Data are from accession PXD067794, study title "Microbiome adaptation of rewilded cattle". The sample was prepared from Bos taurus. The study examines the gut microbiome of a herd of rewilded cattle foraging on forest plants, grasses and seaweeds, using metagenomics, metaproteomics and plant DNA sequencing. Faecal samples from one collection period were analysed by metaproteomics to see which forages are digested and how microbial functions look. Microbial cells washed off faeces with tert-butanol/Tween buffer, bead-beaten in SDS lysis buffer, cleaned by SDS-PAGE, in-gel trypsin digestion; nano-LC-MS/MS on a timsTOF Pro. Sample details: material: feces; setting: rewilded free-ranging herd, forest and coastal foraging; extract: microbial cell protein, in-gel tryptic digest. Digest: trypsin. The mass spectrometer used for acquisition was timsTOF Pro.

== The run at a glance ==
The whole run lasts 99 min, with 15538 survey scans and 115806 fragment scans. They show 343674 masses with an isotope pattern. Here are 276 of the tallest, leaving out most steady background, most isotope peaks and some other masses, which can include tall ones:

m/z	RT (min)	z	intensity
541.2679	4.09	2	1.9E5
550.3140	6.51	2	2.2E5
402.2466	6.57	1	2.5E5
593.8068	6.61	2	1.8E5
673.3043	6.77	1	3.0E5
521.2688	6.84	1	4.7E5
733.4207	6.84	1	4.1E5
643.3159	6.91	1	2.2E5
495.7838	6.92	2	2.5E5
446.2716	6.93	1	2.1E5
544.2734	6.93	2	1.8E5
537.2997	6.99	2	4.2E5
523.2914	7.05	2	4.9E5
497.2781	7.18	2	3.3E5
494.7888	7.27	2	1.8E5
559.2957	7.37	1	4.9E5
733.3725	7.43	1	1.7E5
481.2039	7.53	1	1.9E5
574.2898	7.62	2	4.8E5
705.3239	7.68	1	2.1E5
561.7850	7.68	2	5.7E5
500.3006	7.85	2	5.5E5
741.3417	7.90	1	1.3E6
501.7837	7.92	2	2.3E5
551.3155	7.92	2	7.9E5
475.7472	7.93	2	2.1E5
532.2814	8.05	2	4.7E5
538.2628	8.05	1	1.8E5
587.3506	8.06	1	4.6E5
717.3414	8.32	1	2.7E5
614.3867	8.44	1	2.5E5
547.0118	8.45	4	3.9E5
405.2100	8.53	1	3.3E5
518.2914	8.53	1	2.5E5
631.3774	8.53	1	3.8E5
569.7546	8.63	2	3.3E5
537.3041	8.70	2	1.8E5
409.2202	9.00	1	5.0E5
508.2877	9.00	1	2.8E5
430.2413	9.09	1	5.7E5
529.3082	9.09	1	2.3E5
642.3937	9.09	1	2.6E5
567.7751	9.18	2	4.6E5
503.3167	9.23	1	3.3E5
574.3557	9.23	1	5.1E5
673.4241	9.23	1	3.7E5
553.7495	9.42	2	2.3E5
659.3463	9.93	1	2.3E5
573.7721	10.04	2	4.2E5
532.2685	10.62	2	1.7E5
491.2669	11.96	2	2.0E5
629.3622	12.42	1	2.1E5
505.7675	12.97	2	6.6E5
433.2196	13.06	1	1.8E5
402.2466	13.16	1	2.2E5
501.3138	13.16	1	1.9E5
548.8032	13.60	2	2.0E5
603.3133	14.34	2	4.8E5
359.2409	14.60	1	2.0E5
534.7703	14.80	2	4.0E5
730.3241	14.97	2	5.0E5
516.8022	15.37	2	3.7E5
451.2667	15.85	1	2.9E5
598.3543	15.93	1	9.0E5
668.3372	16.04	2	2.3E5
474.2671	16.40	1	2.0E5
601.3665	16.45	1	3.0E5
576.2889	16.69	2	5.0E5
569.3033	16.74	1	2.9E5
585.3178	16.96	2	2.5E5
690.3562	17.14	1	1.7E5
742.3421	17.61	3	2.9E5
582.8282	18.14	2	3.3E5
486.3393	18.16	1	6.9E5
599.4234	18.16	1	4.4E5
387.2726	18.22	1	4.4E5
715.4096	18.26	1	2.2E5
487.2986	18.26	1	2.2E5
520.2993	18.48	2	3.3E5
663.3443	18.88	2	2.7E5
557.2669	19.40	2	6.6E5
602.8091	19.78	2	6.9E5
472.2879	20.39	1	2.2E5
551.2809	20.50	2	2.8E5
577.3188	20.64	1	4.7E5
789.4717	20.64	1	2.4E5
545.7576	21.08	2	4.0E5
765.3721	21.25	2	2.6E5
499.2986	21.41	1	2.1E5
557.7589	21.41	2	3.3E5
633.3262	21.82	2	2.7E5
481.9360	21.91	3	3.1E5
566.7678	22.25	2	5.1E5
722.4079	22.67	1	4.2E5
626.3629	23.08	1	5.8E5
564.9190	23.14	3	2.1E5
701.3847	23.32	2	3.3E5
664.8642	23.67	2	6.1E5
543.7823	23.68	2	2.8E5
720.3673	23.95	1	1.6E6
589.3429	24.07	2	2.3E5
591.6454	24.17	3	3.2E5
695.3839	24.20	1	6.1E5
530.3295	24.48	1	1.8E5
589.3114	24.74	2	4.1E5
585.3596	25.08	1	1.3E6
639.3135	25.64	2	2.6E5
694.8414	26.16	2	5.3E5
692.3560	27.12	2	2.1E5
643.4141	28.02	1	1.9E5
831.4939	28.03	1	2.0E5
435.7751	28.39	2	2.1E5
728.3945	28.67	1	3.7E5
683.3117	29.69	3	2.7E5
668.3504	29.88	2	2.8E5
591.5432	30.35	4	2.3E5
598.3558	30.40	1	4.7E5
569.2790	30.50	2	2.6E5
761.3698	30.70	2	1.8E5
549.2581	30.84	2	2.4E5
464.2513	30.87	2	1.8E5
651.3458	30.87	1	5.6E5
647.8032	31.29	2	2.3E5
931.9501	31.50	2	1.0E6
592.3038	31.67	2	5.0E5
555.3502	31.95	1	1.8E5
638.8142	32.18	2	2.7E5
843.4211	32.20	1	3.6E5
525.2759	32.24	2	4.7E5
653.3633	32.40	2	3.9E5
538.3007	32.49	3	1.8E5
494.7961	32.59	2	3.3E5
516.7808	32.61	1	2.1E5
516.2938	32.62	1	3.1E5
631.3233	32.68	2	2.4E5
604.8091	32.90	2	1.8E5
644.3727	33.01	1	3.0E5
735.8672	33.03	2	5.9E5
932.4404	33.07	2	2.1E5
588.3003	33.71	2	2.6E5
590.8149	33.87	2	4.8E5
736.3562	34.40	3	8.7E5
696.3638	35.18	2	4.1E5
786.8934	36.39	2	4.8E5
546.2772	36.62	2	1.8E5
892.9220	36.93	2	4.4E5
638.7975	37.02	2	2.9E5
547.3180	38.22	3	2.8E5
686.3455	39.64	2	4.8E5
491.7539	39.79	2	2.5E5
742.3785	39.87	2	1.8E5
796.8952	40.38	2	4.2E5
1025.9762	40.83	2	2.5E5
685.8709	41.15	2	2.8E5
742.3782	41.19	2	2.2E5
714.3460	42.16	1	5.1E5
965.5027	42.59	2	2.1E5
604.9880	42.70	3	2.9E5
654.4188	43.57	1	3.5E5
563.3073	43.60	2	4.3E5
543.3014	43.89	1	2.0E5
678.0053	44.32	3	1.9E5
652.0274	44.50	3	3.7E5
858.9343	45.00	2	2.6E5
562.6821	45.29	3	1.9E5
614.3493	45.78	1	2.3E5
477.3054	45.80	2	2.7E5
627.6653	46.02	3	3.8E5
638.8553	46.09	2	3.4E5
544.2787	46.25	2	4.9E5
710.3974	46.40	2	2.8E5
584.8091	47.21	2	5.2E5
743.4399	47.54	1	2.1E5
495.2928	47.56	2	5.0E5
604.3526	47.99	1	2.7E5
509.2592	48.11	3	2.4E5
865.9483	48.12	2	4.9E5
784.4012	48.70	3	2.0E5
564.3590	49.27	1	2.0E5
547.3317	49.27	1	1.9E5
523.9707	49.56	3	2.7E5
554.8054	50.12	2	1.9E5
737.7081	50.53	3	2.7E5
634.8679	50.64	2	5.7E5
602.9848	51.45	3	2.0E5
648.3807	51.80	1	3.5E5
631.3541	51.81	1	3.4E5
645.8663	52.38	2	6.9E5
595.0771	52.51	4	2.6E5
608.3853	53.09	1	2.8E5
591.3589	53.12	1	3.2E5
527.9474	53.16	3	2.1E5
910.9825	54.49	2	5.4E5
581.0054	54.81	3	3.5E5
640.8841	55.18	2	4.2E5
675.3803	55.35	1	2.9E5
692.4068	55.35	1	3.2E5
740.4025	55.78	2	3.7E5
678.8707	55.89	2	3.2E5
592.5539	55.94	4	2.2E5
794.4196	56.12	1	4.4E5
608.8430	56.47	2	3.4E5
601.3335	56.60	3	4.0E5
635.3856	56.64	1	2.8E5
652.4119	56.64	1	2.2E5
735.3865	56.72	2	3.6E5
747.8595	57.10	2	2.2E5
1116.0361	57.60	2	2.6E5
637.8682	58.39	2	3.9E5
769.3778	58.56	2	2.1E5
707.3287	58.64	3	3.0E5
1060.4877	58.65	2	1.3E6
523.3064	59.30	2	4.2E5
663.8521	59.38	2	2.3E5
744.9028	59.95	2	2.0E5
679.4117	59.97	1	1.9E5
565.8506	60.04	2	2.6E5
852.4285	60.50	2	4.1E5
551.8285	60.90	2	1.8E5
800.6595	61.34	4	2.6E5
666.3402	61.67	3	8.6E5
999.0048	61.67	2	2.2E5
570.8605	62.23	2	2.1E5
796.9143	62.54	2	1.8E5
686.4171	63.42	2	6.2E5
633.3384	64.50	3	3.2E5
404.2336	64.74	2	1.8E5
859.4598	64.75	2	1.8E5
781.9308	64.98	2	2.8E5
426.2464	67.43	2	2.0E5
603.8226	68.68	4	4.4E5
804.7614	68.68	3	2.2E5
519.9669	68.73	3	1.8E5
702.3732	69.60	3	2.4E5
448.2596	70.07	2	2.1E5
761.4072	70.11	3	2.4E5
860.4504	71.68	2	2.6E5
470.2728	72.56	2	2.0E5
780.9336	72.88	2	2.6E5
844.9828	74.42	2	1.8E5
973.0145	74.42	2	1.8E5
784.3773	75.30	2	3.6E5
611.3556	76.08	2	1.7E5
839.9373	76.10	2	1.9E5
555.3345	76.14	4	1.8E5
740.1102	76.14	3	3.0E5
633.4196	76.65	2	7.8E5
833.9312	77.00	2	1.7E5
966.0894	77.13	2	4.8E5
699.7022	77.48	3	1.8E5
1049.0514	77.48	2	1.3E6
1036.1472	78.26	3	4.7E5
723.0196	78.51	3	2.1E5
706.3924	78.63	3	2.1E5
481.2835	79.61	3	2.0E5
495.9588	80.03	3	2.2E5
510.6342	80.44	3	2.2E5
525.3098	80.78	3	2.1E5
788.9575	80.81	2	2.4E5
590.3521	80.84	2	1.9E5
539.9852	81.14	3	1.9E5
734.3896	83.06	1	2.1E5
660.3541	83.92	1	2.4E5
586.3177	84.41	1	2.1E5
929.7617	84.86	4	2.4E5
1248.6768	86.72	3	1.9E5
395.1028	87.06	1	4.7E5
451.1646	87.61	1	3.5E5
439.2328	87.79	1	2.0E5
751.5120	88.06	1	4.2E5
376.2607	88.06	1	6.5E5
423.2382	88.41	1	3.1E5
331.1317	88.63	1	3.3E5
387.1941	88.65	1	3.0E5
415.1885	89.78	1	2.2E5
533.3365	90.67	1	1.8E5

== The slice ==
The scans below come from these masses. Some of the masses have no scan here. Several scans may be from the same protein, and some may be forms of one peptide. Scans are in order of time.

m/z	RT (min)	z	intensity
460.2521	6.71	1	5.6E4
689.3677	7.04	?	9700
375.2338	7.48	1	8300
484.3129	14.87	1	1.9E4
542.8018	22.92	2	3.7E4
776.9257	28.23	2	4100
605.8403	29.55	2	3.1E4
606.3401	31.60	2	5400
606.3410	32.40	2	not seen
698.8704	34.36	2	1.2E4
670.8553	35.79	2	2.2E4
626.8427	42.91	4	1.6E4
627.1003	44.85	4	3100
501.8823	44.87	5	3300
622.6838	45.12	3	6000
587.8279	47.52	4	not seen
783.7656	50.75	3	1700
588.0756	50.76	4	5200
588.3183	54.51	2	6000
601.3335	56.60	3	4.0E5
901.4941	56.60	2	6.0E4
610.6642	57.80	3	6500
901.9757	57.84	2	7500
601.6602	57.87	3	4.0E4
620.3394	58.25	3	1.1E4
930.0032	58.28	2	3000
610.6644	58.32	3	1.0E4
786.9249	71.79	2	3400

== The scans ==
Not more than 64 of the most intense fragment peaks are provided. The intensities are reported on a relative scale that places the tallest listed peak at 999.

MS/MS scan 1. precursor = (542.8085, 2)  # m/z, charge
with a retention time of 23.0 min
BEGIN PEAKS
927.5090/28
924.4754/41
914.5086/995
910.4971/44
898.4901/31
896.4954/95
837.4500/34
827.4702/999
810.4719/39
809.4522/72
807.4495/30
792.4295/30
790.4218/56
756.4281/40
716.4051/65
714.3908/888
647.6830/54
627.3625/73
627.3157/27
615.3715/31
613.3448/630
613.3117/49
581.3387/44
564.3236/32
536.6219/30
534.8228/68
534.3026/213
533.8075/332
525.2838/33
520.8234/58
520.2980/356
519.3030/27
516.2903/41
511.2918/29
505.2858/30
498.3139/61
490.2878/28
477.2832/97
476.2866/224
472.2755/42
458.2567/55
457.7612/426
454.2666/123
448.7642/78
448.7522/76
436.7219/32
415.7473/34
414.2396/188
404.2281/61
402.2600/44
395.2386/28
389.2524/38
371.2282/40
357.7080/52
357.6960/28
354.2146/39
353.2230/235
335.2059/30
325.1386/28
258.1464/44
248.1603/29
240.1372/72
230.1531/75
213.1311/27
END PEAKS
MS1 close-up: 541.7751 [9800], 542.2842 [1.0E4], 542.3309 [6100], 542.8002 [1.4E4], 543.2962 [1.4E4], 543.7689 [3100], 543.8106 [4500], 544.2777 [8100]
Shortlist:
* [Carbamidomethyl]-ISLTHSLTR (70%)
* other (30%)
Source protein: Complement C3 (C3, Q2UVX4), if the peptide is right
Annotated peaks: 389.2524: y3, 476.2866: y4, 613.3448: y5, 714.3908: y6, 357.6960: y6++, 827.4702: y7, 414.2396: y7++, 914.5086: y8, 457.7612: y8++, 258.1464: b2, 371.2282: b3, 472.2755: b4, 809.4522: b7, 910.4971: b8, 896.4954: y8-H2O, 448.7522: y8-H2O++, 240.1372: b2-H2O, 353.2230: b3-H2O, 454.2666: b4-H2O, 230.1531: a2, 533.8075: p-H2O++, 534.3026: p-NH3++

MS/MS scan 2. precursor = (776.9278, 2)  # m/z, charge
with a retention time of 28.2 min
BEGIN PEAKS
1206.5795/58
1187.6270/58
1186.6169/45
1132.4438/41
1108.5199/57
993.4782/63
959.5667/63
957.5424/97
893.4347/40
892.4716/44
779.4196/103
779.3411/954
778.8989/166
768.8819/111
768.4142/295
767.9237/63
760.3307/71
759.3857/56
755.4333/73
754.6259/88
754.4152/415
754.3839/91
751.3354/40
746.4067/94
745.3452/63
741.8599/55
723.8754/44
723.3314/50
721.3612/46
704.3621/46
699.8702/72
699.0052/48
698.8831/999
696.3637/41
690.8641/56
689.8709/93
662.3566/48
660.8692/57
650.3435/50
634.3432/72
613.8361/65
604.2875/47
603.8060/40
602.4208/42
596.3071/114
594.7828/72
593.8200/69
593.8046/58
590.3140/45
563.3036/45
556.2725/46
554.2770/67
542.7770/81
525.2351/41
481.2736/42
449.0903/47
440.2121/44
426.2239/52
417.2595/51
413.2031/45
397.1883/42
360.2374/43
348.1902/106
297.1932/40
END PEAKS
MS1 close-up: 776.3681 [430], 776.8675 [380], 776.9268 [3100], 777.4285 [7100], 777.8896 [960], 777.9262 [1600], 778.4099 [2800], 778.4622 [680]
Shortlist:
* [Carbamidomethyl]-VPINDGNGEAILKR (35%)
* other (65%)
Source protein: Complement C3 (C3, Q2UVX4), if the peptide is right
Annotated peaks: 957.5424: y9, 1186.6169: y11, 593.8200: y11++, 650.3435: y12++, 698.8831: y13++, 481.2736: b4, 596.3071: b5, 689.8709: b13++, 767.9237: p-H2O++, 768.4142: p-NH3++, 440.2121: PIND internal, 1187.6270: y11 M+1

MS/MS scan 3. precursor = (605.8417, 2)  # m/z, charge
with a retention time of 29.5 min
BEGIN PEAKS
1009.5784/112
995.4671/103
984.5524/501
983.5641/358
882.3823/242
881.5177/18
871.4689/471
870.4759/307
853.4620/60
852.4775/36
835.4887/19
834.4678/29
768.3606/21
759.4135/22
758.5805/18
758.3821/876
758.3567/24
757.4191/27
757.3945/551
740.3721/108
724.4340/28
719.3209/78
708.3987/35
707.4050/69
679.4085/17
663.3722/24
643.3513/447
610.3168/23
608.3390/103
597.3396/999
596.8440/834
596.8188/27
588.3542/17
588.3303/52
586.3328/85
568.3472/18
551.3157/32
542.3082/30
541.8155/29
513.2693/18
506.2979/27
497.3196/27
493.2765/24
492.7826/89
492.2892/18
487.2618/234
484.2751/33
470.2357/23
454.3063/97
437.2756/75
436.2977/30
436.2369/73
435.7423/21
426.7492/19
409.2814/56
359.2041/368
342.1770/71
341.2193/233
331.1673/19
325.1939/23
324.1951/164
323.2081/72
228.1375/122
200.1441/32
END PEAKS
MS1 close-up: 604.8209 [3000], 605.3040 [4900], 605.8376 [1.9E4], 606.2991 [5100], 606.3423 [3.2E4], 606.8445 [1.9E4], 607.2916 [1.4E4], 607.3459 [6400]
Shortlist:
* QVLLNGVQPSR (90%)
Source protein: Complement C3 (C3, Q2UVX4)
Annotated peaks: 359.2041: y3, 487.2618: y4, 586.3328: y5, 643.3513: y6, 757.3945: y7, 870.4759: y8, 435.7423: y8++, 983.5641: y9, 492.2892: y9++, 541.8155: y10++, 228.1375: b2, 341.2193: b3, 454.3063: b4, 568.3472: b5, 724.4340: b7, 852.4775: b8, 342.1770: y3-NH3, 470.2357: y4-NH3, 740.3721: y7-NH3, 853.4620: y8-NH3, 323.2081: b3-H2O, 324.1951: b3-NH3, 436.2977: b4-H2O, 437.2756: b4-NH3, 551.3157: b5-NH3, 608.3390: b6-NH3, 707.4050: b7-NH3, 834.4678: b8-H2O, 596.8440: p-H2O++, 597.3396: p-NH3++

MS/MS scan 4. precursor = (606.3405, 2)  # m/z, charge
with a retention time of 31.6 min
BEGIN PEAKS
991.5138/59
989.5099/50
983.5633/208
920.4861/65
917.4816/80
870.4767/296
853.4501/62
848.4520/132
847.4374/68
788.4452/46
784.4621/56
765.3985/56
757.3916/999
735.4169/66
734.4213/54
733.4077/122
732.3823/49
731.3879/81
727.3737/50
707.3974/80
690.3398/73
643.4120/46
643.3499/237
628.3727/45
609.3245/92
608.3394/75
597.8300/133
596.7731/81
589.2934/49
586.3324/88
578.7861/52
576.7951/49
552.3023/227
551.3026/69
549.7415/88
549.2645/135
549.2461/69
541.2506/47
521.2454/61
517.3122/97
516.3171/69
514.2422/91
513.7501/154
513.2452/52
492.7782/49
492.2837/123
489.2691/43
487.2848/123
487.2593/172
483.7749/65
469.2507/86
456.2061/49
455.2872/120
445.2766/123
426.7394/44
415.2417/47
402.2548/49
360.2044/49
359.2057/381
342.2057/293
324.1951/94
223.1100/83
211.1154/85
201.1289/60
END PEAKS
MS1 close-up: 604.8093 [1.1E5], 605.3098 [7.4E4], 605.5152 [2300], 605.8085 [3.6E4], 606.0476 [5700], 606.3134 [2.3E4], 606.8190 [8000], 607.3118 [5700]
Relative to scan 3, this peptide measures about 1.00 Da heavier. Recurring here: scan 3's y3, y4, y5, y6, y7, y8, y9 and y9++.
Shortlist:
* Q[Deamidated]VLLNGVQPSR (95%)
Source protein: Complement C3 (C3, Q2UVX4)
Annotated peaks: 359.2057: y3, 487.2593: y4, 586.3324: y5, 643.3499: y6, 757.3916: y7, 870.4767: y8, 983.5633: y9, 492.2837: y9++, 342.2057: b3, 455.2872: b4, 469.2507: y4-H2O, 853.4501: y8-NH3, 426.7394: y8-H2O++, 483.7749: y9-NH3++, 324.1951: b3-H2O, 552.3023: b5-NH3, 608.3394: b6-H2O, 609.3245: b6-NH3, 707.3974: b7-H2O, 597.8300: p-NH3++

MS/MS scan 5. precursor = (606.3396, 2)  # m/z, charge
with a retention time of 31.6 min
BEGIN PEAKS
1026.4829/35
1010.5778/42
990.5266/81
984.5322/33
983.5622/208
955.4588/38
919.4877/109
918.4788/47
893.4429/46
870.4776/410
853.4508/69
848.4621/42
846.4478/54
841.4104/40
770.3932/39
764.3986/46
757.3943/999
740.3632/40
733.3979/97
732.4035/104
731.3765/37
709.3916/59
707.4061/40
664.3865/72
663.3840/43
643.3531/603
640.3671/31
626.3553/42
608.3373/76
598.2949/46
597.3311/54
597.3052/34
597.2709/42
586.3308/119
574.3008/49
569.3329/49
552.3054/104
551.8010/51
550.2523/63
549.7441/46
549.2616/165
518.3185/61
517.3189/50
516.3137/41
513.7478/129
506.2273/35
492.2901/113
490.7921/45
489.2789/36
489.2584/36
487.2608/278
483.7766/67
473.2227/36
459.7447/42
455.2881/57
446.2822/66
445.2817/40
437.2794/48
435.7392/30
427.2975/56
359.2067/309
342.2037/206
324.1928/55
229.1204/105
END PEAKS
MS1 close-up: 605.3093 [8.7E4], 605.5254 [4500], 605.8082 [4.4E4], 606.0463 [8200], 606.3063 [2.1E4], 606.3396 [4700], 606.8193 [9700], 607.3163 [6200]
Same precursor as scan 4 and at about the same time. The peaks in common include scan 4's y3, y4, y5, y6, y7, y8, y9 and y9++.
Shortlist:
* Q[Deamidated]VLLNGVQPSR (98%)
Source protein: Complement C3 (C3, Q2UVX4)
Annotated peaks: 359.2067: y3, 487.2608: y4, 586.3308: y5, 643.3531: y6, 757.3943: y7, 870.4776: y8, 435.7392: y8++, 983.5622: y9, 492.2901: y9++, 229.1204: b2, 342.2037: b3, 455.2881: b4, 569.3329: b5, 626.3553: b6, 740.3632: y7-NH3, 853.4508: y8-NH3, 483.7766: y9-NH3++, 324.1928: b3-H2O, 437.2794: b4-H2O, 552.3054: b5-NH3, 608.3373: b6-H2O, 707.4061: b7-H2O, 597.3311: p-H2O++

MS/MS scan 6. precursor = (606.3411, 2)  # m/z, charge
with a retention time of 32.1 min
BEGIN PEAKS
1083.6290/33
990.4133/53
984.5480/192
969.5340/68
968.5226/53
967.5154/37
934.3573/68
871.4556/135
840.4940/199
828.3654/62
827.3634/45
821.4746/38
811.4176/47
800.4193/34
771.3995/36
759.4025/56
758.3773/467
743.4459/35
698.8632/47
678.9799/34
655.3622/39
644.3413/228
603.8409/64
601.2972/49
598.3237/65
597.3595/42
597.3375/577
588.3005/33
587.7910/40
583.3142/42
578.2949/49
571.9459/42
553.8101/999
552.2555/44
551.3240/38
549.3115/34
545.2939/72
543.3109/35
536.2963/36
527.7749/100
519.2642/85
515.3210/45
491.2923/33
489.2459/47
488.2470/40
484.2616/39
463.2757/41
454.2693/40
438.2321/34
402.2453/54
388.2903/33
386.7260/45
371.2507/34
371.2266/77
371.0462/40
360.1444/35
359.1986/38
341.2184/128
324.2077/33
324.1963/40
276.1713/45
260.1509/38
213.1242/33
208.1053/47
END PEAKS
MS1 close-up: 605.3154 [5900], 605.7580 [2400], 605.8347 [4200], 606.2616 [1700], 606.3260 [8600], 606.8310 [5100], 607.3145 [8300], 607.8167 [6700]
Compared with scan 3, this peptide measures about 1.00 Da heavier. Recurring here: scan 3's b3 and y3. Shifted by that mass: scan 3's y6 to 644.3413, y7 to 758.3773, y8 to 871.4556, y9 to 984.5480.
Shortlist:
* QVLLNGVQ[Deamidated]PSR (98%)
Source protein: Complement C3 (C3, Q2UVX4)
Annotated peaks: 359.1986: y3, 488.2470: y4, 644.3413: y6, 758.3773: y7, 871.4556: y8, 984.5480: y9, 1083.6290: y10, 341.2184: b3, 967.5154: y9-NH3, 484.2616: y9-NH3++, 324.1963: b3-NH3, 551.3240: b5-NH3, 597.3375: p-H2O++

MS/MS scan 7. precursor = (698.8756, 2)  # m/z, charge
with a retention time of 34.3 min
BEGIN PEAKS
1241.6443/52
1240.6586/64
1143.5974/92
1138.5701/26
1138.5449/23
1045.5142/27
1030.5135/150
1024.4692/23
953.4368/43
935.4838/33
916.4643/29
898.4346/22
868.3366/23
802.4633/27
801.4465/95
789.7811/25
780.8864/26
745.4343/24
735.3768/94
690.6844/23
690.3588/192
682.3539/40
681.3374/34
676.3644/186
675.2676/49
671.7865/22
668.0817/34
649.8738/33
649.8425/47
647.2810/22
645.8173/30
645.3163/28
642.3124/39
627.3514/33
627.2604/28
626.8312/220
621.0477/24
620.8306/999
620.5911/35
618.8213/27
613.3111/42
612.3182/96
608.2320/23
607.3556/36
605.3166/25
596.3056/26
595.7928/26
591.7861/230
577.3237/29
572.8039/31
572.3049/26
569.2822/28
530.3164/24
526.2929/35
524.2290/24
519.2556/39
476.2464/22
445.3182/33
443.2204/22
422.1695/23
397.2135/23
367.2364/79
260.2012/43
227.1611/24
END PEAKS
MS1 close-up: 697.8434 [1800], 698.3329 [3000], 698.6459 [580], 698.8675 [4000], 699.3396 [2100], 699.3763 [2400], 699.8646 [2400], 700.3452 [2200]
Shortlist:
* [Carbamidomethyl]-VPINDGNGEAILK (90%)
Source protein: Complement C3 (C3, Q2UVX4)
Annotated peaks: 260.2012: y2, 801.4465: y8, 916.4643: y9, 1030.5135: y10, 1143.5974: y11, 572.3049: y11++, 1240.6586: y12, 620.8306: y12++, 367.2364: b3, 596.3056: b5, 953.4368: b9, 1024.4692: b10, 612.3182: y12-NH3++, 690.3588: p-NH3++, 572.8039: y11++ M+1

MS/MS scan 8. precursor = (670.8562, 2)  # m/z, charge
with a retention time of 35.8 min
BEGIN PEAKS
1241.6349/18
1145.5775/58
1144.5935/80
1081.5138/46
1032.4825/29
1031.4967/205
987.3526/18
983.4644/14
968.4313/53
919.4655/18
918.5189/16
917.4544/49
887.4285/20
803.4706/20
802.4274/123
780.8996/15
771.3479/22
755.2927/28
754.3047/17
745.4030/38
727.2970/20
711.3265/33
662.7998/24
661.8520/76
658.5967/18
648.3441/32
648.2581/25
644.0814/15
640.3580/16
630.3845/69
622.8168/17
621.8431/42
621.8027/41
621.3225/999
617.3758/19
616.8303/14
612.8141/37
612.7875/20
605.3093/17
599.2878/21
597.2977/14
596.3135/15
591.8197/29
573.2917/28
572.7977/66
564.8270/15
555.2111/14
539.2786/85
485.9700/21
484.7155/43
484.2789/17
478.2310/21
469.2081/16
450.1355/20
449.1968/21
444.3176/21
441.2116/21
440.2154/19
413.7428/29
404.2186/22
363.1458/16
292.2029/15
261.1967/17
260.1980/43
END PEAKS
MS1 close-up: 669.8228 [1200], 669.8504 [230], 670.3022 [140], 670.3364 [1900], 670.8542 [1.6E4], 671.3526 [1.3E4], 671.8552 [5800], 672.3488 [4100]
Compared with scan 7, this peptide measures about 56.04 Da lighter. The peaks in common include scan 7's y2. Shifted by that mass: that scan's b10 to 968.4313, y8 to 745.4030 (y7 here).
Shortlist:
* VPINDGN[Deamidated]GEAILK (99%)
Source protein: Complement C3 (C3, Q2UVX4)
Annotated peaks: 260.1980: y2, 444.3176: y4, 630.3845: y6, 745.4030: y7, 802.4274: y8, 917.4544: y9, 1031.4967: y10, 1144.5935: y11, 572.7977: y11++, 1241.6349: y12, 621.3225: y12++, 539.2786: b5, 596.3135: b6, 711.3265: b7, 968.4313: b10, 1081.5138: b11, 612.8141: y12-NH3++, 292.2029: b3-H2O, 661.8520: p-H2O++, 440.2154: PIND internal

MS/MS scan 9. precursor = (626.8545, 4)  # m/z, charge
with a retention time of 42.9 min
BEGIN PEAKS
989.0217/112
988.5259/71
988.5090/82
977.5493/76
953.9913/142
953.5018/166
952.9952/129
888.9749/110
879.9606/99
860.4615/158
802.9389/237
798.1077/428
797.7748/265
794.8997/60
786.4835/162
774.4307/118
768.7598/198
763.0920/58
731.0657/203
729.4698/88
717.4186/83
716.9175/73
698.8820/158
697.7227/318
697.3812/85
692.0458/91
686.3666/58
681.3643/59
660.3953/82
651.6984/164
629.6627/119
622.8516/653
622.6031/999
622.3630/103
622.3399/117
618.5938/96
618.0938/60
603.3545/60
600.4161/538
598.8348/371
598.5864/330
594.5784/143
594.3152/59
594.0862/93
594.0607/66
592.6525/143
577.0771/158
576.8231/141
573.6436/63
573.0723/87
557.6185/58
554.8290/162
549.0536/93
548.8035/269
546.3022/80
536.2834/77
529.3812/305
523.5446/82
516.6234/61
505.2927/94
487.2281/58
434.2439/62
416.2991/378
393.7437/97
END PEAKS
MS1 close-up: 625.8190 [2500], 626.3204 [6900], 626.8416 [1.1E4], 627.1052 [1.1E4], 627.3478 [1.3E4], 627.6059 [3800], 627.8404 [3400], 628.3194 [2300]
Shortlist:
* ISLTHSLTRVPINDGNGEAILKR (99%)
Source protein: Complement C3 (C3, Q2UVX4)
Annotated peaks: 416.2991: y3, 529.3812: y4, 600.4161: y5, 729.4698: y6, 786.4835: y7, 393.7437: y7++, 698.8820: y13++, 651.6984: y18+++, 697.3812: y19+++, 731.0657: y20+++, 768.7598: y21+++, 576.8231: y21++++, 797.7748: y22+++, 598.5864: y22++++, 505.2927: b9++, 554.8290: b10++, 603.3545: b11++, 716.9175: b13++, 774.4307: b14++, 516.6234: b14+++, 802.9389: b15++, 573.6436: b16+++, 592.6525: b17+++, 952.9952: b18++, 988.5090: b19++, 879.9606: b17-NH3++, 622.6031: p-NH3++++, 577.0771: y21++++ M+1, 598.8348: y22++++ M+1, 622.8516: p-NH3++++ M+1, 717.4186: b13++ M+1, 798.1077: y22+++ M+1, 953.5018: b18++ M+1

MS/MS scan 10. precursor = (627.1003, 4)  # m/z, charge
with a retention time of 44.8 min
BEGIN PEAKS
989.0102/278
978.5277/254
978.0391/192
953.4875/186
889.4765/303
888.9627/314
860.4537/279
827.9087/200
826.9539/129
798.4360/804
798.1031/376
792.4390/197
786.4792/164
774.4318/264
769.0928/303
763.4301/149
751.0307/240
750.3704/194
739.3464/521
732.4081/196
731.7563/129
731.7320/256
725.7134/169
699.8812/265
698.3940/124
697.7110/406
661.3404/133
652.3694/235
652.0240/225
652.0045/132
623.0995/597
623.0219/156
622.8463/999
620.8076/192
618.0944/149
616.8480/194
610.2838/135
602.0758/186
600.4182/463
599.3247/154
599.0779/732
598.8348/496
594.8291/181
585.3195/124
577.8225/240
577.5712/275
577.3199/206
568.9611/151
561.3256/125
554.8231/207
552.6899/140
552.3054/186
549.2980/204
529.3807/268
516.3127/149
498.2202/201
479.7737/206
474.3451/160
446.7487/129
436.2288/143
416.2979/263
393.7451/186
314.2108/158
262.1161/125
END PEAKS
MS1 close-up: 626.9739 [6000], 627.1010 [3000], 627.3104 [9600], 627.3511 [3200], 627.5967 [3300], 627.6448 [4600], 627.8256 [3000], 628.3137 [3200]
Compared with scan 9, this peptide measures about 0.98 Da heavier. Recurring here: scan 9's b10++, b14++, y3, y4, y5, y7 and y7++. Shifted by that mass, divided by the ion's charge: that scan's b18++ to 953.4875, b19++ to 989.0102, y18+++ to 652.0240, y19+++ to 697.7110, y21+++ to 769.0928.
Shortlist:
* ISLTHSLTRVPINDGN[Deamidated]GEAILKR (95%)
Source protein: Complement C3 (C3, Q2UVX4)
Annotated peaks: 416.2979: y3, 529.3807: y4, 600.4182: y5, 786.4792: y7, 393.7451: y7++, 479.7737: y9++, 826.9539: y15++, 585.3195: y16+++, 623.0219: y17+++, 652.0240: y18+++, 697.7110: y19+++, 769.0928: y21+++, 798.1031: y22+++, 314.2108: b3, 552.3054: b5, 554.8231: b10++, 774.4318: b14++, 860.4537: b16++, 888.9627: b17++, 953.4875: b18++, 989.0102: b19++, 594.8291: b11-NH3++, 622.8463: p-NH3++++, 623.0995: p-NH3++++ M+1, 798.4360: y22+++ M+1

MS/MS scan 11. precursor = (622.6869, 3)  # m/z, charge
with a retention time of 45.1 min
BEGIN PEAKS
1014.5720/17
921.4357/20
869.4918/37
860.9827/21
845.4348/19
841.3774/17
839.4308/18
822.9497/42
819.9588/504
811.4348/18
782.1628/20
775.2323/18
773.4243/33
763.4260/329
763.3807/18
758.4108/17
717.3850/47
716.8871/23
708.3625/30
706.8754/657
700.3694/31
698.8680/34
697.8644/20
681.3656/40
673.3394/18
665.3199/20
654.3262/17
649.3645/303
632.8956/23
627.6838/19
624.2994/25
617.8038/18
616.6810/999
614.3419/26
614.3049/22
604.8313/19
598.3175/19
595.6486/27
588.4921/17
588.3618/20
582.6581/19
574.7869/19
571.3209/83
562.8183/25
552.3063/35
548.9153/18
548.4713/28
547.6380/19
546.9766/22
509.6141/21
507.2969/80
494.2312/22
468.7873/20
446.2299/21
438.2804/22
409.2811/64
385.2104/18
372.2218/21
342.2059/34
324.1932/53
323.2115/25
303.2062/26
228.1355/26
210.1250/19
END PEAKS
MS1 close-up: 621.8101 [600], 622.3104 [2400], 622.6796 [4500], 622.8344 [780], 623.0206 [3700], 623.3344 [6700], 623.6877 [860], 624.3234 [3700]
Compared with scan 3, the neutral mass is about 655.37 Da heavier. Shared peaks include scan 3's b2. Shifted by that mass, divided by the ion's charge: scan 3's y8++ to 763.4260 (y15++ here), y9++ to 819.9588 (y16++ here), y10++ to 869.4918 (y17++ here).
Shortlist:
* QVLLN[Deamidated]GVQPSRADALVGK (90%)
Source protein: Complement C3 (C3, Q2UVX4)
Annotated peaks: 303.2062: y3, 507.2969: y10++, 571.3209: y11++, 649.3645: y13++, 706.8754: y14++, 763.4260: y15++, 819.9588: y16++, 546.9766: y16+++, 869.4918: y17++, 228.1355: b2, 697.8644: y14-H2O++, 811.4348: y16-NH3++, 860.9827: y17-NH3++, 210.1250: b2-H2O, 323.2115: b3-H2O, 324.1932: b3-NH3, 552.3063: b5-NH3, 681.3656: b13-H2O++, 716.8871: b14-H2O++, 717.3850: b14-NH3++, 773.4243: b15-H2O++, 822.9497: b16-H2O++, 616.6810: p-H2O+++, 342.2059: LLN[Deamidated] internal, 385.2104: LN[Deamidated]GV internal

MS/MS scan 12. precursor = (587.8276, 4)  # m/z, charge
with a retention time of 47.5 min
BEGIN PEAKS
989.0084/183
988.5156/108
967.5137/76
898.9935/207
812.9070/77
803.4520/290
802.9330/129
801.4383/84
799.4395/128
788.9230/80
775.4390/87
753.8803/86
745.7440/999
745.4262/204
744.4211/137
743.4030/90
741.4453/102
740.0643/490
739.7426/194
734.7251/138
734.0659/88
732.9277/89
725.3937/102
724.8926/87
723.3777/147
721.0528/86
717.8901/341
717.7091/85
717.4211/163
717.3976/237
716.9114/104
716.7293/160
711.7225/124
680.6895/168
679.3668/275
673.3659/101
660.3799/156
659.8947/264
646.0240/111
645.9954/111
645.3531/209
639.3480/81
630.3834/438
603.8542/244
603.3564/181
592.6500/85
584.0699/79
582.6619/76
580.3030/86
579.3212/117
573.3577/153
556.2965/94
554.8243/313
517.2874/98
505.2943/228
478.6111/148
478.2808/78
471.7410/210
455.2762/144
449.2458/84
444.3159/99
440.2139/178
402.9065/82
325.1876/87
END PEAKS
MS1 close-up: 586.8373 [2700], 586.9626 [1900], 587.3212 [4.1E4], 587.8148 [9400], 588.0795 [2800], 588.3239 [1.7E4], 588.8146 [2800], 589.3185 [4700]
Against scan 9, the neutral mass is about 156.11 Da lighter. Shared peaks include that scan's b9++, b10++, b11++, b13++, b15++, b17+++ and b19++. Moved by the same mass, divided by the ion's charge: scan 9's y5 to 444.3159 (y4 here), y6 to 573.3577 (y5 here), y7 to 630.3834 (y6 here), y19+++ to 645.3531 (y18+++ here), y21+++ to 716.7293 (y20+++ here).
Shortlist:
* ISLTHSLTRVPINDGNGEAILK (99%)
Source protein: Complement C3 (C3, Q2UVX4)
Annotated peaks: 444.3159: y4, 573.3577: y5, 630.3834: y6, 744.4211: y7, 801.4383: y8, 898.9935: y17++, 967.5137: y18++, 645.3531: y18+++, 716.7293: y20+++, 745.7440: y21+++, 639.3480: b6, 505.2943: b9++, 554.8243: b10++, 603.3564: b11++, 659.8947: b12++, 716.9114: b13++, 478.2808: b13+++, 802.9330: b15++, 592.6500: b17+++, 988.5156: b19++, 734.7251: b21+++, 325.1876: PIN internal, 440.2139: PIND internal, 603.8542: b11++ M+1, 989.0084: b19++ M+1

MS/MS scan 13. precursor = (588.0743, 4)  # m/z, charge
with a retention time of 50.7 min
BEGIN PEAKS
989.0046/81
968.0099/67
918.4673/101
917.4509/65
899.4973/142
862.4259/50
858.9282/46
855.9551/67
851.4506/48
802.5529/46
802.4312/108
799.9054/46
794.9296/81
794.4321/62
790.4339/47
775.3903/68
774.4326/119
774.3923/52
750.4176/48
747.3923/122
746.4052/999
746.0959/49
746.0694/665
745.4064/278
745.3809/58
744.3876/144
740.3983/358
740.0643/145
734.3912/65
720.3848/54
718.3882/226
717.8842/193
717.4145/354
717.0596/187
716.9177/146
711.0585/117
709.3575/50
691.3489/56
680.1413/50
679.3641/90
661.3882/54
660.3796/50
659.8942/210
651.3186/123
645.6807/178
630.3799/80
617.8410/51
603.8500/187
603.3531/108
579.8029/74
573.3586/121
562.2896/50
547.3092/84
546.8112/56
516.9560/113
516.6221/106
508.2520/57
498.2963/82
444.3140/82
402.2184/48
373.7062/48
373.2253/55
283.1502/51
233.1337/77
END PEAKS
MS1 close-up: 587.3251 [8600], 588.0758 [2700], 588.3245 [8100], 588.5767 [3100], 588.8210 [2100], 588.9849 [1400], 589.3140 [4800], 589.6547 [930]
Compared with scan 12, this peptide measures about 0.99 Da heavier. Shared peaks include scan 12's b11++, b12++, b13++, y4, y5 and y6. Shifted by that mass, divided by the ion's charge: that scan's b19++ to 989.0046, y7 to 745.4064, y8 to 802.4312, y17++ to 899.4973, y18++ to 968.0099.
Shortlist:
* ISLTHSLTRVPINDGN[Deamidated]GEAILK (98%)
Source protein: Complement C3 (C3, Q2UVX4)
Annotated peaks: 444.3140: y4, 573.3586: y5, 630.3799: y6, 745.4064: y7, 802.4312: y8, 917.4509: y9, 899.4973: y17++, 968.0099: y18++, 645.6807: y18+++, 679.3641: y19+++, 717.0596: y20+++, 746.0694: y21+++, 603.3531: b11++, 659.8942: b12++, 716.9177: b13++, 774.4326: b14++, 516.6221: b14+++, 989.0046: b19++, 740.3983: y14-NH3++, 790.4339: y15-H2O++, 794.4321: b15-NH3++, 851.4506: b16-H2O++, 516.9560: b14+++ M+1, 746.4052: y21+++ M+1, 794.9296: b15-NH3++ M+1

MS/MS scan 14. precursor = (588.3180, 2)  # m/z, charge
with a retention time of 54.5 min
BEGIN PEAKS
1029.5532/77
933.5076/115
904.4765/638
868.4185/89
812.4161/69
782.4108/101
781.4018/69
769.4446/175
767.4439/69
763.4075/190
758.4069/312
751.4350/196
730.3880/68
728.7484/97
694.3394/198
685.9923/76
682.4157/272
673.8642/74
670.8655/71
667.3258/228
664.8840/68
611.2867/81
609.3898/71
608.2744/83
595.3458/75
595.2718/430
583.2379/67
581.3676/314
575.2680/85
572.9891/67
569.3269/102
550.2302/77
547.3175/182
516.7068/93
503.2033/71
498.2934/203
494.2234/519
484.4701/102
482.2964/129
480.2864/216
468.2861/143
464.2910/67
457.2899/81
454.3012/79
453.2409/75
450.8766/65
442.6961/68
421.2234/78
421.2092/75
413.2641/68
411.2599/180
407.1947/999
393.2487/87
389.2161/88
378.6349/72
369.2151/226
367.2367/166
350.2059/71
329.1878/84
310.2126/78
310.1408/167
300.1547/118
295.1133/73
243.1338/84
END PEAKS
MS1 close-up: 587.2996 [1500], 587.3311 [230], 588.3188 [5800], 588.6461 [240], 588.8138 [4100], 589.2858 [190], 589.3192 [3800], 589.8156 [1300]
Shortlist:
* TGIPIVTSPYQ (99%)
Source protein: Complement C3 (C3, Q2UVX4)
Annotated peaks: 310.1408: y2, 407.1947: y3, 494.2234: y4, 595.2718: y5, 694.3394: y6, 904.4765: y8, 369.2151: b4, 482.2964: b5, 581.3676: b6, 682.4157: b7, 769.4446: b8, 1029.5532: b10, 464.2910: b5-H2O, 751.4350: b8-H2O, 454.3012: a5, 310.2126: PIV internal, 411.2599: PIVT internal, 498.2934: PIVTS internal, 595.3458: PIVTSP internal

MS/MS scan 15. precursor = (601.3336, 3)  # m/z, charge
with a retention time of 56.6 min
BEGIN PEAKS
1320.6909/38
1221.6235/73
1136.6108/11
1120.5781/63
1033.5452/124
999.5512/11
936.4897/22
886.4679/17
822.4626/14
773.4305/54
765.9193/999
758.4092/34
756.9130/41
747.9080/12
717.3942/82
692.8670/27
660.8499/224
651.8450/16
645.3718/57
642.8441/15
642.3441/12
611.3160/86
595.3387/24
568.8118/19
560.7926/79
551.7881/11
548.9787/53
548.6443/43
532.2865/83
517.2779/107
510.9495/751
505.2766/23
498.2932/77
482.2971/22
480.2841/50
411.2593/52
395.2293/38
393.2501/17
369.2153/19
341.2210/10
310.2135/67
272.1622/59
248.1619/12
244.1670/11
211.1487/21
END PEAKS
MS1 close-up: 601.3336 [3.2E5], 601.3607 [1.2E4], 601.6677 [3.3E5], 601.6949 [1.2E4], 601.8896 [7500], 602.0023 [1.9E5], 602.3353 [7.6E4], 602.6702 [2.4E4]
Compared with scan 14, this peptide measures about 626.36 Da heavier. The peaks in common include that scan's b4 and b5. Moved by the same mass: that scan's y2 to 936.4897 (y7 here), y3 to 1033.5452 (y8 here), y4 to 1120.5781 (y9 here), y5 to 1221.6235 (y10 here), y6 to 1320.6909 (y11 here).
Shortlist:
* TGIPIVTSPYQIHFTK (99%)
Source protein: Complement C3 (C3, Q2UVX4)
Annotated peaks: 248.1619: y2, 395.2293: y3, 532.2865: y4, 645.3718: y5, 773.4305: y6, 936.4897: y7, 1033.5452: y8, 517.2779: y8++, 1120.5781: y9, 560.7926: y9++, 1221.6235: y10, 611.3160: y10++, 1320.6909: y11, 660.8499: y11++, 717.3942: y12++, 765.9193: y13++, 510.9495: y13+++, 822.4626: y14++, 548.6443: y14+++, 272.1622: b3, 369.2153: b4, 482.2971: b5, 551.7881: y9-H2O++, 651.8450: y11-H2O++, 756.9130: y13-H2O++, 244.1670: a3, 341.2210: a4, 310.2135: PIV internal, 411.2593: PIVT internal, 498.2932: PIVTS internal, 548.9787: y14+++ M+1

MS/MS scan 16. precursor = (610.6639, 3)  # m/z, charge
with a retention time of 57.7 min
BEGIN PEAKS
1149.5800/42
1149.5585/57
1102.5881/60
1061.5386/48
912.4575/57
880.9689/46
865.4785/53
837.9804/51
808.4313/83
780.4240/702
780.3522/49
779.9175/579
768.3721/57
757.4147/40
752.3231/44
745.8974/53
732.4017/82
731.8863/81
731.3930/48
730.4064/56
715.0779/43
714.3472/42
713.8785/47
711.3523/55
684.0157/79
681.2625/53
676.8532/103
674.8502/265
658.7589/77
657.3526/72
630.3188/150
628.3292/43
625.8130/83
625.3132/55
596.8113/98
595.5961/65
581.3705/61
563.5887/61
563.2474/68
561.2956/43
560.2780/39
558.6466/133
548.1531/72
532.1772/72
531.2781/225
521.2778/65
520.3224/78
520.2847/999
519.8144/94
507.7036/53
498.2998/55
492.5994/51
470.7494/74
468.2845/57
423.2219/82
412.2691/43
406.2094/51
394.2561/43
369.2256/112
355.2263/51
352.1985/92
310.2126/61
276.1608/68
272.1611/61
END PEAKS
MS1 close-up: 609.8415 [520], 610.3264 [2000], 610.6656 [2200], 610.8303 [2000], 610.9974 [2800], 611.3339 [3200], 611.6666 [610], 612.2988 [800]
Compared with scan 15, the neutral mass is about 27.99 Da heavier. Recurring here: scan 15's b3. Moved by the same mass, divided by the ion's charge: scan 15's y2 to 276.1608, y3 to 423.2219, y4 to 560.2780, y8 to 1061.5386, y8++ to 531.2781.
Shortlist:
* TGIPIVTSPYQIHFT[Formyl]K (90%)
Source protein: Complement C3 (C3, Q2UVX4)
Annotated peaks: 276.1608: y2, 423.2219: y3, 560.2780: y4, 1061.5386: y8, 531.2781: y8++, 625.3132: y10++, 674.8502: y11++, 731.3930: y12++, 779.9175: y13++, 520.2847: y13+++, 272.1611: b3, 581.3705: b6, 310.2126: PIV internal, 625.8130: y10++ M+1, 780.4240: y13++ M+1

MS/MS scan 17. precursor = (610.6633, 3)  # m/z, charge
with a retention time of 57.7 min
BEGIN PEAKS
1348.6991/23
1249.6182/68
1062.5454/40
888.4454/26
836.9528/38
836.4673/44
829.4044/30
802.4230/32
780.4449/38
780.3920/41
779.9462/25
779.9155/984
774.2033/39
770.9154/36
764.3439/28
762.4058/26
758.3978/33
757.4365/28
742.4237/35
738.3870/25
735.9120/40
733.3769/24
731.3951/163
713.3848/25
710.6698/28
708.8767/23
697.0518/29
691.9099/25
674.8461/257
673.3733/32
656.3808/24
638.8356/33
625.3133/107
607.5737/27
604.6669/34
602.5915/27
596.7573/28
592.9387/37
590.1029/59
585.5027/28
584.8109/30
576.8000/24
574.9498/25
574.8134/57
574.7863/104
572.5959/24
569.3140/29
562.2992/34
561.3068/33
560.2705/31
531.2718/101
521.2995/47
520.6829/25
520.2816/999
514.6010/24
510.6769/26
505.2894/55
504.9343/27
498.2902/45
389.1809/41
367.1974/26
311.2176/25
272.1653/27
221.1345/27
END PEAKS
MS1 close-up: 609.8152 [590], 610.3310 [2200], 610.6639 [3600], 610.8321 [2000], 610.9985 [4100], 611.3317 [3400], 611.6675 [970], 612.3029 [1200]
The same precursor as scan 16 and at about the same time. Recurring here: that scan's b3, y8++, y10++, y11++, y12++, y13++ and y13+++.
Shortlist:
* TGIPIVTSPYQIHFT[Formyl]K (80%)
* other (20%)
Source protein: Complement C3 (C3, Q2UVX4), if the peptide is right
Annotated peaks: 673.3733: y5, 531.2718: y8++, 574.7863: y9++, 1249.6182: y10, 625.3133: y10++, 1348.6991: y11, 674.8461: y11++, 731.3951: y12++, 779.9155: y13++, 520.2816: y13+++, 836.4673: y14++, 272.1653: b3, 770.9154: y13-H2O++, 604.6669: p-H2O+++, 389.1809: PYQ internal, 498.2902: PIVTS internal

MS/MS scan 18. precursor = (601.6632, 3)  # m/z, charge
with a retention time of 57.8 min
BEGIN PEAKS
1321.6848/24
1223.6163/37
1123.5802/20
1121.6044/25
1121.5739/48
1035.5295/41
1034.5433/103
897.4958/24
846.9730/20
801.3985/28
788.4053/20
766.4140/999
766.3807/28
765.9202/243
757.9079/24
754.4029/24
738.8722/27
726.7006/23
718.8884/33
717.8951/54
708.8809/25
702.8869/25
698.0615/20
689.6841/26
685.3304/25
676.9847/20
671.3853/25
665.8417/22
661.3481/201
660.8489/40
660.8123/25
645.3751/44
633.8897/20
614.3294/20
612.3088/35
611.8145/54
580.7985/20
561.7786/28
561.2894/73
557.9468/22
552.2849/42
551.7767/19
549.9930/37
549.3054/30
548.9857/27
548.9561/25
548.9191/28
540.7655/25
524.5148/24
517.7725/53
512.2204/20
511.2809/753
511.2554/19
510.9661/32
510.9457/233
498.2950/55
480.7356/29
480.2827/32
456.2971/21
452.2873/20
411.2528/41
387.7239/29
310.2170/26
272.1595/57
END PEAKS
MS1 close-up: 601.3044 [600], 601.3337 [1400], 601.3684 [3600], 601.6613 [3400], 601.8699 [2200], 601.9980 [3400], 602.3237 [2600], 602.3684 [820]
Against scan 15, this peptide measures about 0.99 Da heavier. Shared peaks include scan 15's b3 and y5. Moved by the same mass, divided by the ion's charge: scan 15's y8 to 1034.5433, y8++ to 517.7725, y9 to 1121.5739, y9++ to 561.2894, y10++ to 611.8145.
Shortlist:
* TGIPIVTSPYQ[Deamidated]IHFTK (85%)
* other (15%)
Source protein: Complement C3 (C3, Q2UVX4)
Annotated peaks: 645.3751: y5, 1034.5433: y8, 517.7725: y8++, 1121.5739: y9, 561.2894: y9++, 611.8145: y10++, 1321.6848: y11, 661.3481: y11++, 717.8951: y12++, 766.4140: y13++, 511.2809: y13+++, 272.1595: b3, 552.2849: y9-H2O++, 708.8809: y12-H2O++, 757.9079: y13-NH3++, 310.2170: PIV internal, 498.2950: PIVTS internal

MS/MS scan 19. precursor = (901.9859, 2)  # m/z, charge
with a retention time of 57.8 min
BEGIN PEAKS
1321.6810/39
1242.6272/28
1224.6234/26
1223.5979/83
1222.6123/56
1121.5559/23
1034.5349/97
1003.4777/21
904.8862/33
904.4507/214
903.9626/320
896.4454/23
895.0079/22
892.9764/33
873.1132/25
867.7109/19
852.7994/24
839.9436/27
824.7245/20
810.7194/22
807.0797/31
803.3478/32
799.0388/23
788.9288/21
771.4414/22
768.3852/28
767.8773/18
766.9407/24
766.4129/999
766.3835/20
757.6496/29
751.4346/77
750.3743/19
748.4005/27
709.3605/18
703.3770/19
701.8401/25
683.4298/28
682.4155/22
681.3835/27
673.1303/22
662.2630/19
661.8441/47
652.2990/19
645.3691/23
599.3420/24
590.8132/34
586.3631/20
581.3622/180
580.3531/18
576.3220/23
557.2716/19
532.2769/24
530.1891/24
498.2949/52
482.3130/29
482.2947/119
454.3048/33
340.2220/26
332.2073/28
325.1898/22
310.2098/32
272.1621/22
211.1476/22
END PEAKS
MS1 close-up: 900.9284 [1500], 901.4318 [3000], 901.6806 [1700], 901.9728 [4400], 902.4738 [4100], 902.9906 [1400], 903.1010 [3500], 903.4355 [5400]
The same neutral mass as scan 18, in a different charge state and at about the same time. Recurring here: that scan's b3, y5, y8, y9, y11 and y13++.
Shortlist:
* TGIPIVTSPYQ[Deamidated]IHFTK (60%)
* other (40%)
Source protein: Complement C3 (C3, Q2UVX4), if the peptide is right
Annotated peaks: 645.3691: y5, 1034.5349: y8, 1121.5559: y9, 1222.6123: y10, 1321.6810: y11, 766.4129: y13++, 272.1621: b3, 482.2947: b5, 581.3622: b6, 682.4155: b7, 709.3605: y12-NH3++, 751.4346: b8-H2O, 454.3048: a5, 892.9764: p-H2O++, 498.2949: PIVTS internal

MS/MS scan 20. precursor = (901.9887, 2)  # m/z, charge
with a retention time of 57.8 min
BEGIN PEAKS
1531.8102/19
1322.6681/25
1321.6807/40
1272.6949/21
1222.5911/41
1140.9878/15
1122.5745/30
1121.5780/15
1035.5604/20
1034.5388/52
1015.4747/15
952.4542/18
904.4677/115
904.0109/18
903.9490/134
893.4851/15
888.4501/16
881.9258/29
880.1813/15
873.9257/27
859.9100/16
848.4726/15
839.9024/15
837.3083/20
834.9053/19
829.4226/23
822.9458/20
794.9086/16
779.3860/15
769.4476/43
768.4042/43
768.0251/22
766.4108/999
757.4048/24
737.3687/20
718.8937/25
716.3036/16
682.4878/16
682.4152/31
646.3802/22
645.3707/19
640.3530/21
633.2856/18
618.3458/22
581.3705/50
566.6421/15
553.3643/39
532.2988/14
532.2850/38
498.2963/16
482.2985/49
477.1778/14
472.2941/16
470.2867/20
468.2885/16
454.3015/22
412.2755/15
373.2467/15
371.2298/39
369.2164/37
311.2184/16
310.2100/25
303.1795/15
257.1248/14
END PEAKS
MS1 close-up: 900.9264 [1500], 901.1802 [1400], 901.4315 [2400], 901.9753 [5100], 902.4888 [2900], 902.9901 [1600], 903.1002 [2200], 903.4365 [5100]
The same neutral mass as scan 18, in a different charge state and at about the same time. Shared peaks include that scan's y5, y8, y9, y11 and y13++.
Shortlist:
* TGIPIVTSPYQ[Deamidated]IHFTK (95%)
Source protein: Complement C3 (C3, Q2UVX4)
Annotated peaks: 532.2850: y4, 645.3707: y5, 1034.5388: y8, 1121.5780: y9, 1222.5911: y10, 1321.6807: y11, 1531.8102: y13, 766.4108: y13++, 822.9458: y14++, 369.2164: b4, 482.2985: b5, 581.3705: b6, 682.4152: b7, 769.4476: b8, 757.4048: y13-H2O++, 848.4726: b9-H2O, 454.3015: a5, 893.4851: p-NH3++, 498.2963: PIVTS internal

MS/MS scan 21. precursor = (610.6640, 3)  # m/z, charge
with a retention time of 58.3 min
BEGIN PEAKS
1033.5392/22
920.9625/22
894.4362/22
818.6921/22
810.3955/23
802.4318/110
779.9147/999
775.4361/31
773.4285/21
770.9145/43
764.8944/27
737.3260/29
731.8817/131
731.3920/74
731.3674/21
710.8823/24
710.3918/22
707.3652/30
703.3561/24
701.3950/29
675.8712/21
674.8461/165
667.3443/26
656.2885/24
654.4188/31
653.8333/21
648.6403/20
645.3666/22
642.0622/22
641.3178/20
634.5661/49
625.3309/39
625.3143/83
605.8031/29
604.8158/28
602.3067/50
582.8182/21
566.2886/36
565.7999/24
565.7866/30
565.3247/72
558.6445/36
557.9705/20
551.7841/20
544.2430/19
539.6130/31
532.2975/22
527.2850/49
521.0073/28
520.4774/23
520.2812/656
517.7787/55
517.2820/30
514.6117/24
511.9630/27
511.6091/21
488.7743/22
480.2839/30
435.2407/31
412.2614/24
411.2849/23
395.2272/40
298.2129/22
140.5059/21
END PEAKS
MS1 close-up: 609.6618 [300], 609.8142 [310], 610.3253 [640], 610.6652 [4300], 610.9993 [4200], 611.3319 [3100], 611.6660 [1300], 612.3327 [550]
Same precursor as scan 16. A modification may sit on another residue here, which would move the fragments between the two sites. Shared peaks include that scan's y10++, y11++, y12++, y13++ and y13+++.
Shortlist:
* TGIPIVTS[Formyl]PYQIHFTK (55%)
* TGIPIVT[Formyl]SPYQIHFTK (30%)
Source protein: Complement C3 (C3, Q2UVX4)
Annotated peaks (best match): 395.2272: y3, 532.2975: y4, 645.3666: y5, 773.4285: y6, 1033.5392: y8, 517.2820: y8++, 625.3143: y10++, 674.8461: y11++, 731.3920: y12++, 779.9147: y13++, 520.2812: y13+++, 557.9705: y14+++, 565.7866: y9-H2O++, 770.9145: y13-H2O++, 566.2886: y9-H2O++ M+1

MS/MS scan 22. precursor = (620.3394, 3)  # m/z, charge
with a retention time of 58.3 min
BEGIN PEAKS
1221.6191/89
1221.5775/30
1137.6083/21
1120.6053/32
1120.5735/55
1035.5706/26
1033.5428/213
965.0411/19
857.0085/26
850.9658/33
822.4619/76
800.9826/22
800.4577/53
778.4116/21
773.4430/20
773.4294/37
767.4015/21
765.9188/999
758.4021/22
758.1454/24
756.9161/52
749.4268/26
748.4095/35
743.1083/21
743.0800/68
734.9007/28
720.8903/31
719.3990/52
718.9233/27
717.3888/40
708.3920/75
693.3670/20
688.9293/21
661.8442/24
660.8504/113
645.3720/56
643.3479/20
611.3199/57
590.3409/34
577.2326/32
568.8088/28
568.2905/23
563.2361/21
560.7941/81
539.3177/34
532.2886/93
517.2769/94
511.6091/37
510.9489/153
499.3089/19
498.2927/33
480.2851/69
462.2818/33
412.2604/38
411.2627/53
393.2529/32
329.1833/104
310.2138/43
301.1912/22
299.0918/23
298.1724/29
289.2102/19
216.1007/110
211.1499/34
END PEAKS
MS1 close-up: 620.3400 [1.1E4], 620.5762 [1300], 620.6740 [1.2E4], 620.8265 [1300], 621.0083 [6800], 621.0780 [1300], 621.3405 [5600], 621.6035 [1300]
Compared with scan 15, the neutral mass is about 57.02 Da heavier. Recurring here: scan 15's y9++, y10, y10++, y11++, y12++, y13++, y13+++ and y14++. Shifted by that mass: scan 15's b3 to 329.1833, b5 to 539.3177.
Shortlist:
* [Carbamidomethyl]-TGIPIVTSPYQIHFTK (85%)
* other (15%)
Source protein: Complement C3 (C3, Q2UVX4)
Annotated peaks: 532.2886: y4, 645.3720: y5, 773.4294: y6, 1033.5428: y8, 517.2769: y8++, 1120.5735: y9, 560.7941: y9++, 1221.6191: y10, 611.3199: y10++, 660.8504: y11++, 717.3888: y12++, 765.9188: y13++, 510.9489: y13+++, 822.4619: y14++, 850.9658: y15++, 216.1007: b2, 329.1833: b3, 539.3177: b5, 708.3920: y12-H2O++, 756.9161: y13-H2O++, 301.1912: a3, 310.2138: PIV internal, 411.2627: PIVT internal, 498.2927: PIVTS internal

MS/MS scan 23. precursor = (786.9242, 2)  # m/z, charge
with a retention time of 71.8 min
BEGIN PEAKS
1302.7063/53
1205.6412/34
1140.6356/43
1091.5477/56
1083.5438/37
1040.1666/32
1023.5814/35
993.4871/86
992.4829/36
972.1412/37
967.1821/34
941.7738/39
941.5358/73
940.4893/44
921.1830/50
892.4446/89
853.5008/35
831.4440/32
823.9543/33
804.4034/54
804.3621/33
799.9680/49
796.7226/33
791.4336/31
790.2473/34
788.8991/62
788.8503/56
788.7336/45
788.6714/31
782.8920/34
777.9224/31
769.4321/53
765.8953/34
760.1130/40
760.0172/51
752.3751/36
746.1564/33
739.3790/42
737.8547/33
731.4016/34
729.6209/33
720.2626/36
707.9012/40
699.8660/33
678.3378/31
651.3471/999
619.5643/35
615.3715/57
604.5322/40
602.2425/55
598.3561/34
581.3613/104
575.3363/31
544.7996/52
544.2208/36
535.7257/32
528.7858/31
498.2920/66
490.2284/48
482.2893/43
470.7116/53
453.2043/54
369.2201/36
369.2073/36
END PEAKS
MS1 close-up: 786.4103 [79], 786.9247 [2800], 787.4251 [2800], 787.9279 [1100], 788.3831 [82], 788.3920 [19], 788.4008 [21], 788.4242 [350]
Shortlist:
* TGIPIVTSPYQIHF (50%)
* other (50%)
Source protein: Complement C3 (C3, Q2UVX4), if the peptide is right
Annotated peaks: 804.4034: y6, 992.4829: y8, 1091.5477: y9, 651.3471: y11++, 707.9012: y12++, 369.2073: b4, 482.2893: b5, 581.3613: b6, 769.4321: b8, 777.9224: p-H2O++, 498.2920: PIVTS internal

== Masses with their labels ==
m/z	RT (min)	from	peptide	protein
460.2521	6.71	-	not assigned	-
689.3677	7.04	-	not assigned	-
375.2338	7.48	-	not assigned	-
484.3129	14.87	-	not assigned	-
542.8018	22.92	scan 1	[Carbamidomethyl]-ISLTHSLTR (uncertain)	C3, if the peptide is right
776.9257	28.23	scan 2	[Carbamidomethyl]-VPINDGNGEAILKR (only a guess)	C3, if the peptide is right
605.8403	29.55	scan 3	QVLLNGVQPSR	C3
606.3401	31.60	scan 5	Q[Deamidated]VLLNGVQPSR	C3
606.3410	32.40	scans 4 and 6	QVLLNGVQ[Deamidated]PSR	C3
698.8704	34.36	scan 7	[Carbamidomethyl]-VPINDGNGEAILK	C3
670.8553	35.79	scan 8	VPINDGN[Deamidated]GEAILK	C3
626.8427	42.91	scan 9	ISLTHSLTRVPINDGNGEAILKR	C3
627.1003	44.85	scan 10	ISLTHSLTRVPINDGN[Deamidated]GEAILKR	C3
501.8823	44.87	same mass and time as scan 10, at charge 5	ISLTHSLTRVPINDGN[Deamidated]GEAILKR	C3
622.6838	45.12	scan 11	QVLLN[Deamidated]GVQPSRADALVGK	C3
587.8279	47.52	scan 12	ISLTHSLTRVPINDGNGEAILK	C3
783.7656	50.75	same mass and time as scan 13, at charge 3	ISLTHSLTRVPINDGN[Deamidated]GEAILK	C3
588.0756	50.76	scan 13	ISLTHSLTRVPINDGN[Deamidated]GEAILK	C3
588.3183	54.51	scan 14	TGIPIVTSPYQ	C3
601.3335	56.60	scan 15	TGIPIVTSPYQIHFTK	C3
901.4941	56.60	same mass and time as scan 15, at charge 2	TGIPIVTSPYQIHFTK	C3
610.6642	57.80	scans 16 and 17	TGIPIVTSPYQIHFT[Formyl]K	C3
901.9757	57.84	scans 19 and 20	TGIPIVTSPYQ[Deamidated]IHFTK	C3
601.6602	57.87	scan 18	TGIPIVTSPYQ[Deamidated]IHFTK	C3
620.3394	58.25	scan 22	[Carbamidomethyl]-TGIPIVTSPYQIHFTK	C3
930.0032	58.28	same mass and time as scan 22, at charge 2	[Carbamidomethyl]-TGIPIVTSPYQIHFTK	C3
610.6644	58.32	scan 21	TGIPIVTS[Formyl]PYQIHFTK (site uncertain)	C3
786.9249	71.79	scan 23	TGIPIVTSPYQIHF (only a guess)	C3, if the peptide is right

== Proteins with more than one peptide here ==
- Scans 3, 4, 5, 6, 7, 8, 9, 10, 11, 12, 13, 14, 15, 16, 18, 20, 21 and 22: 7 peptides of Complement C3 (C3, Q2UVX4). These scans cover residues 281-321 and 343-358 of its 1661 residues. Scans 1, 2, 17, 19 and 23 may belong here too.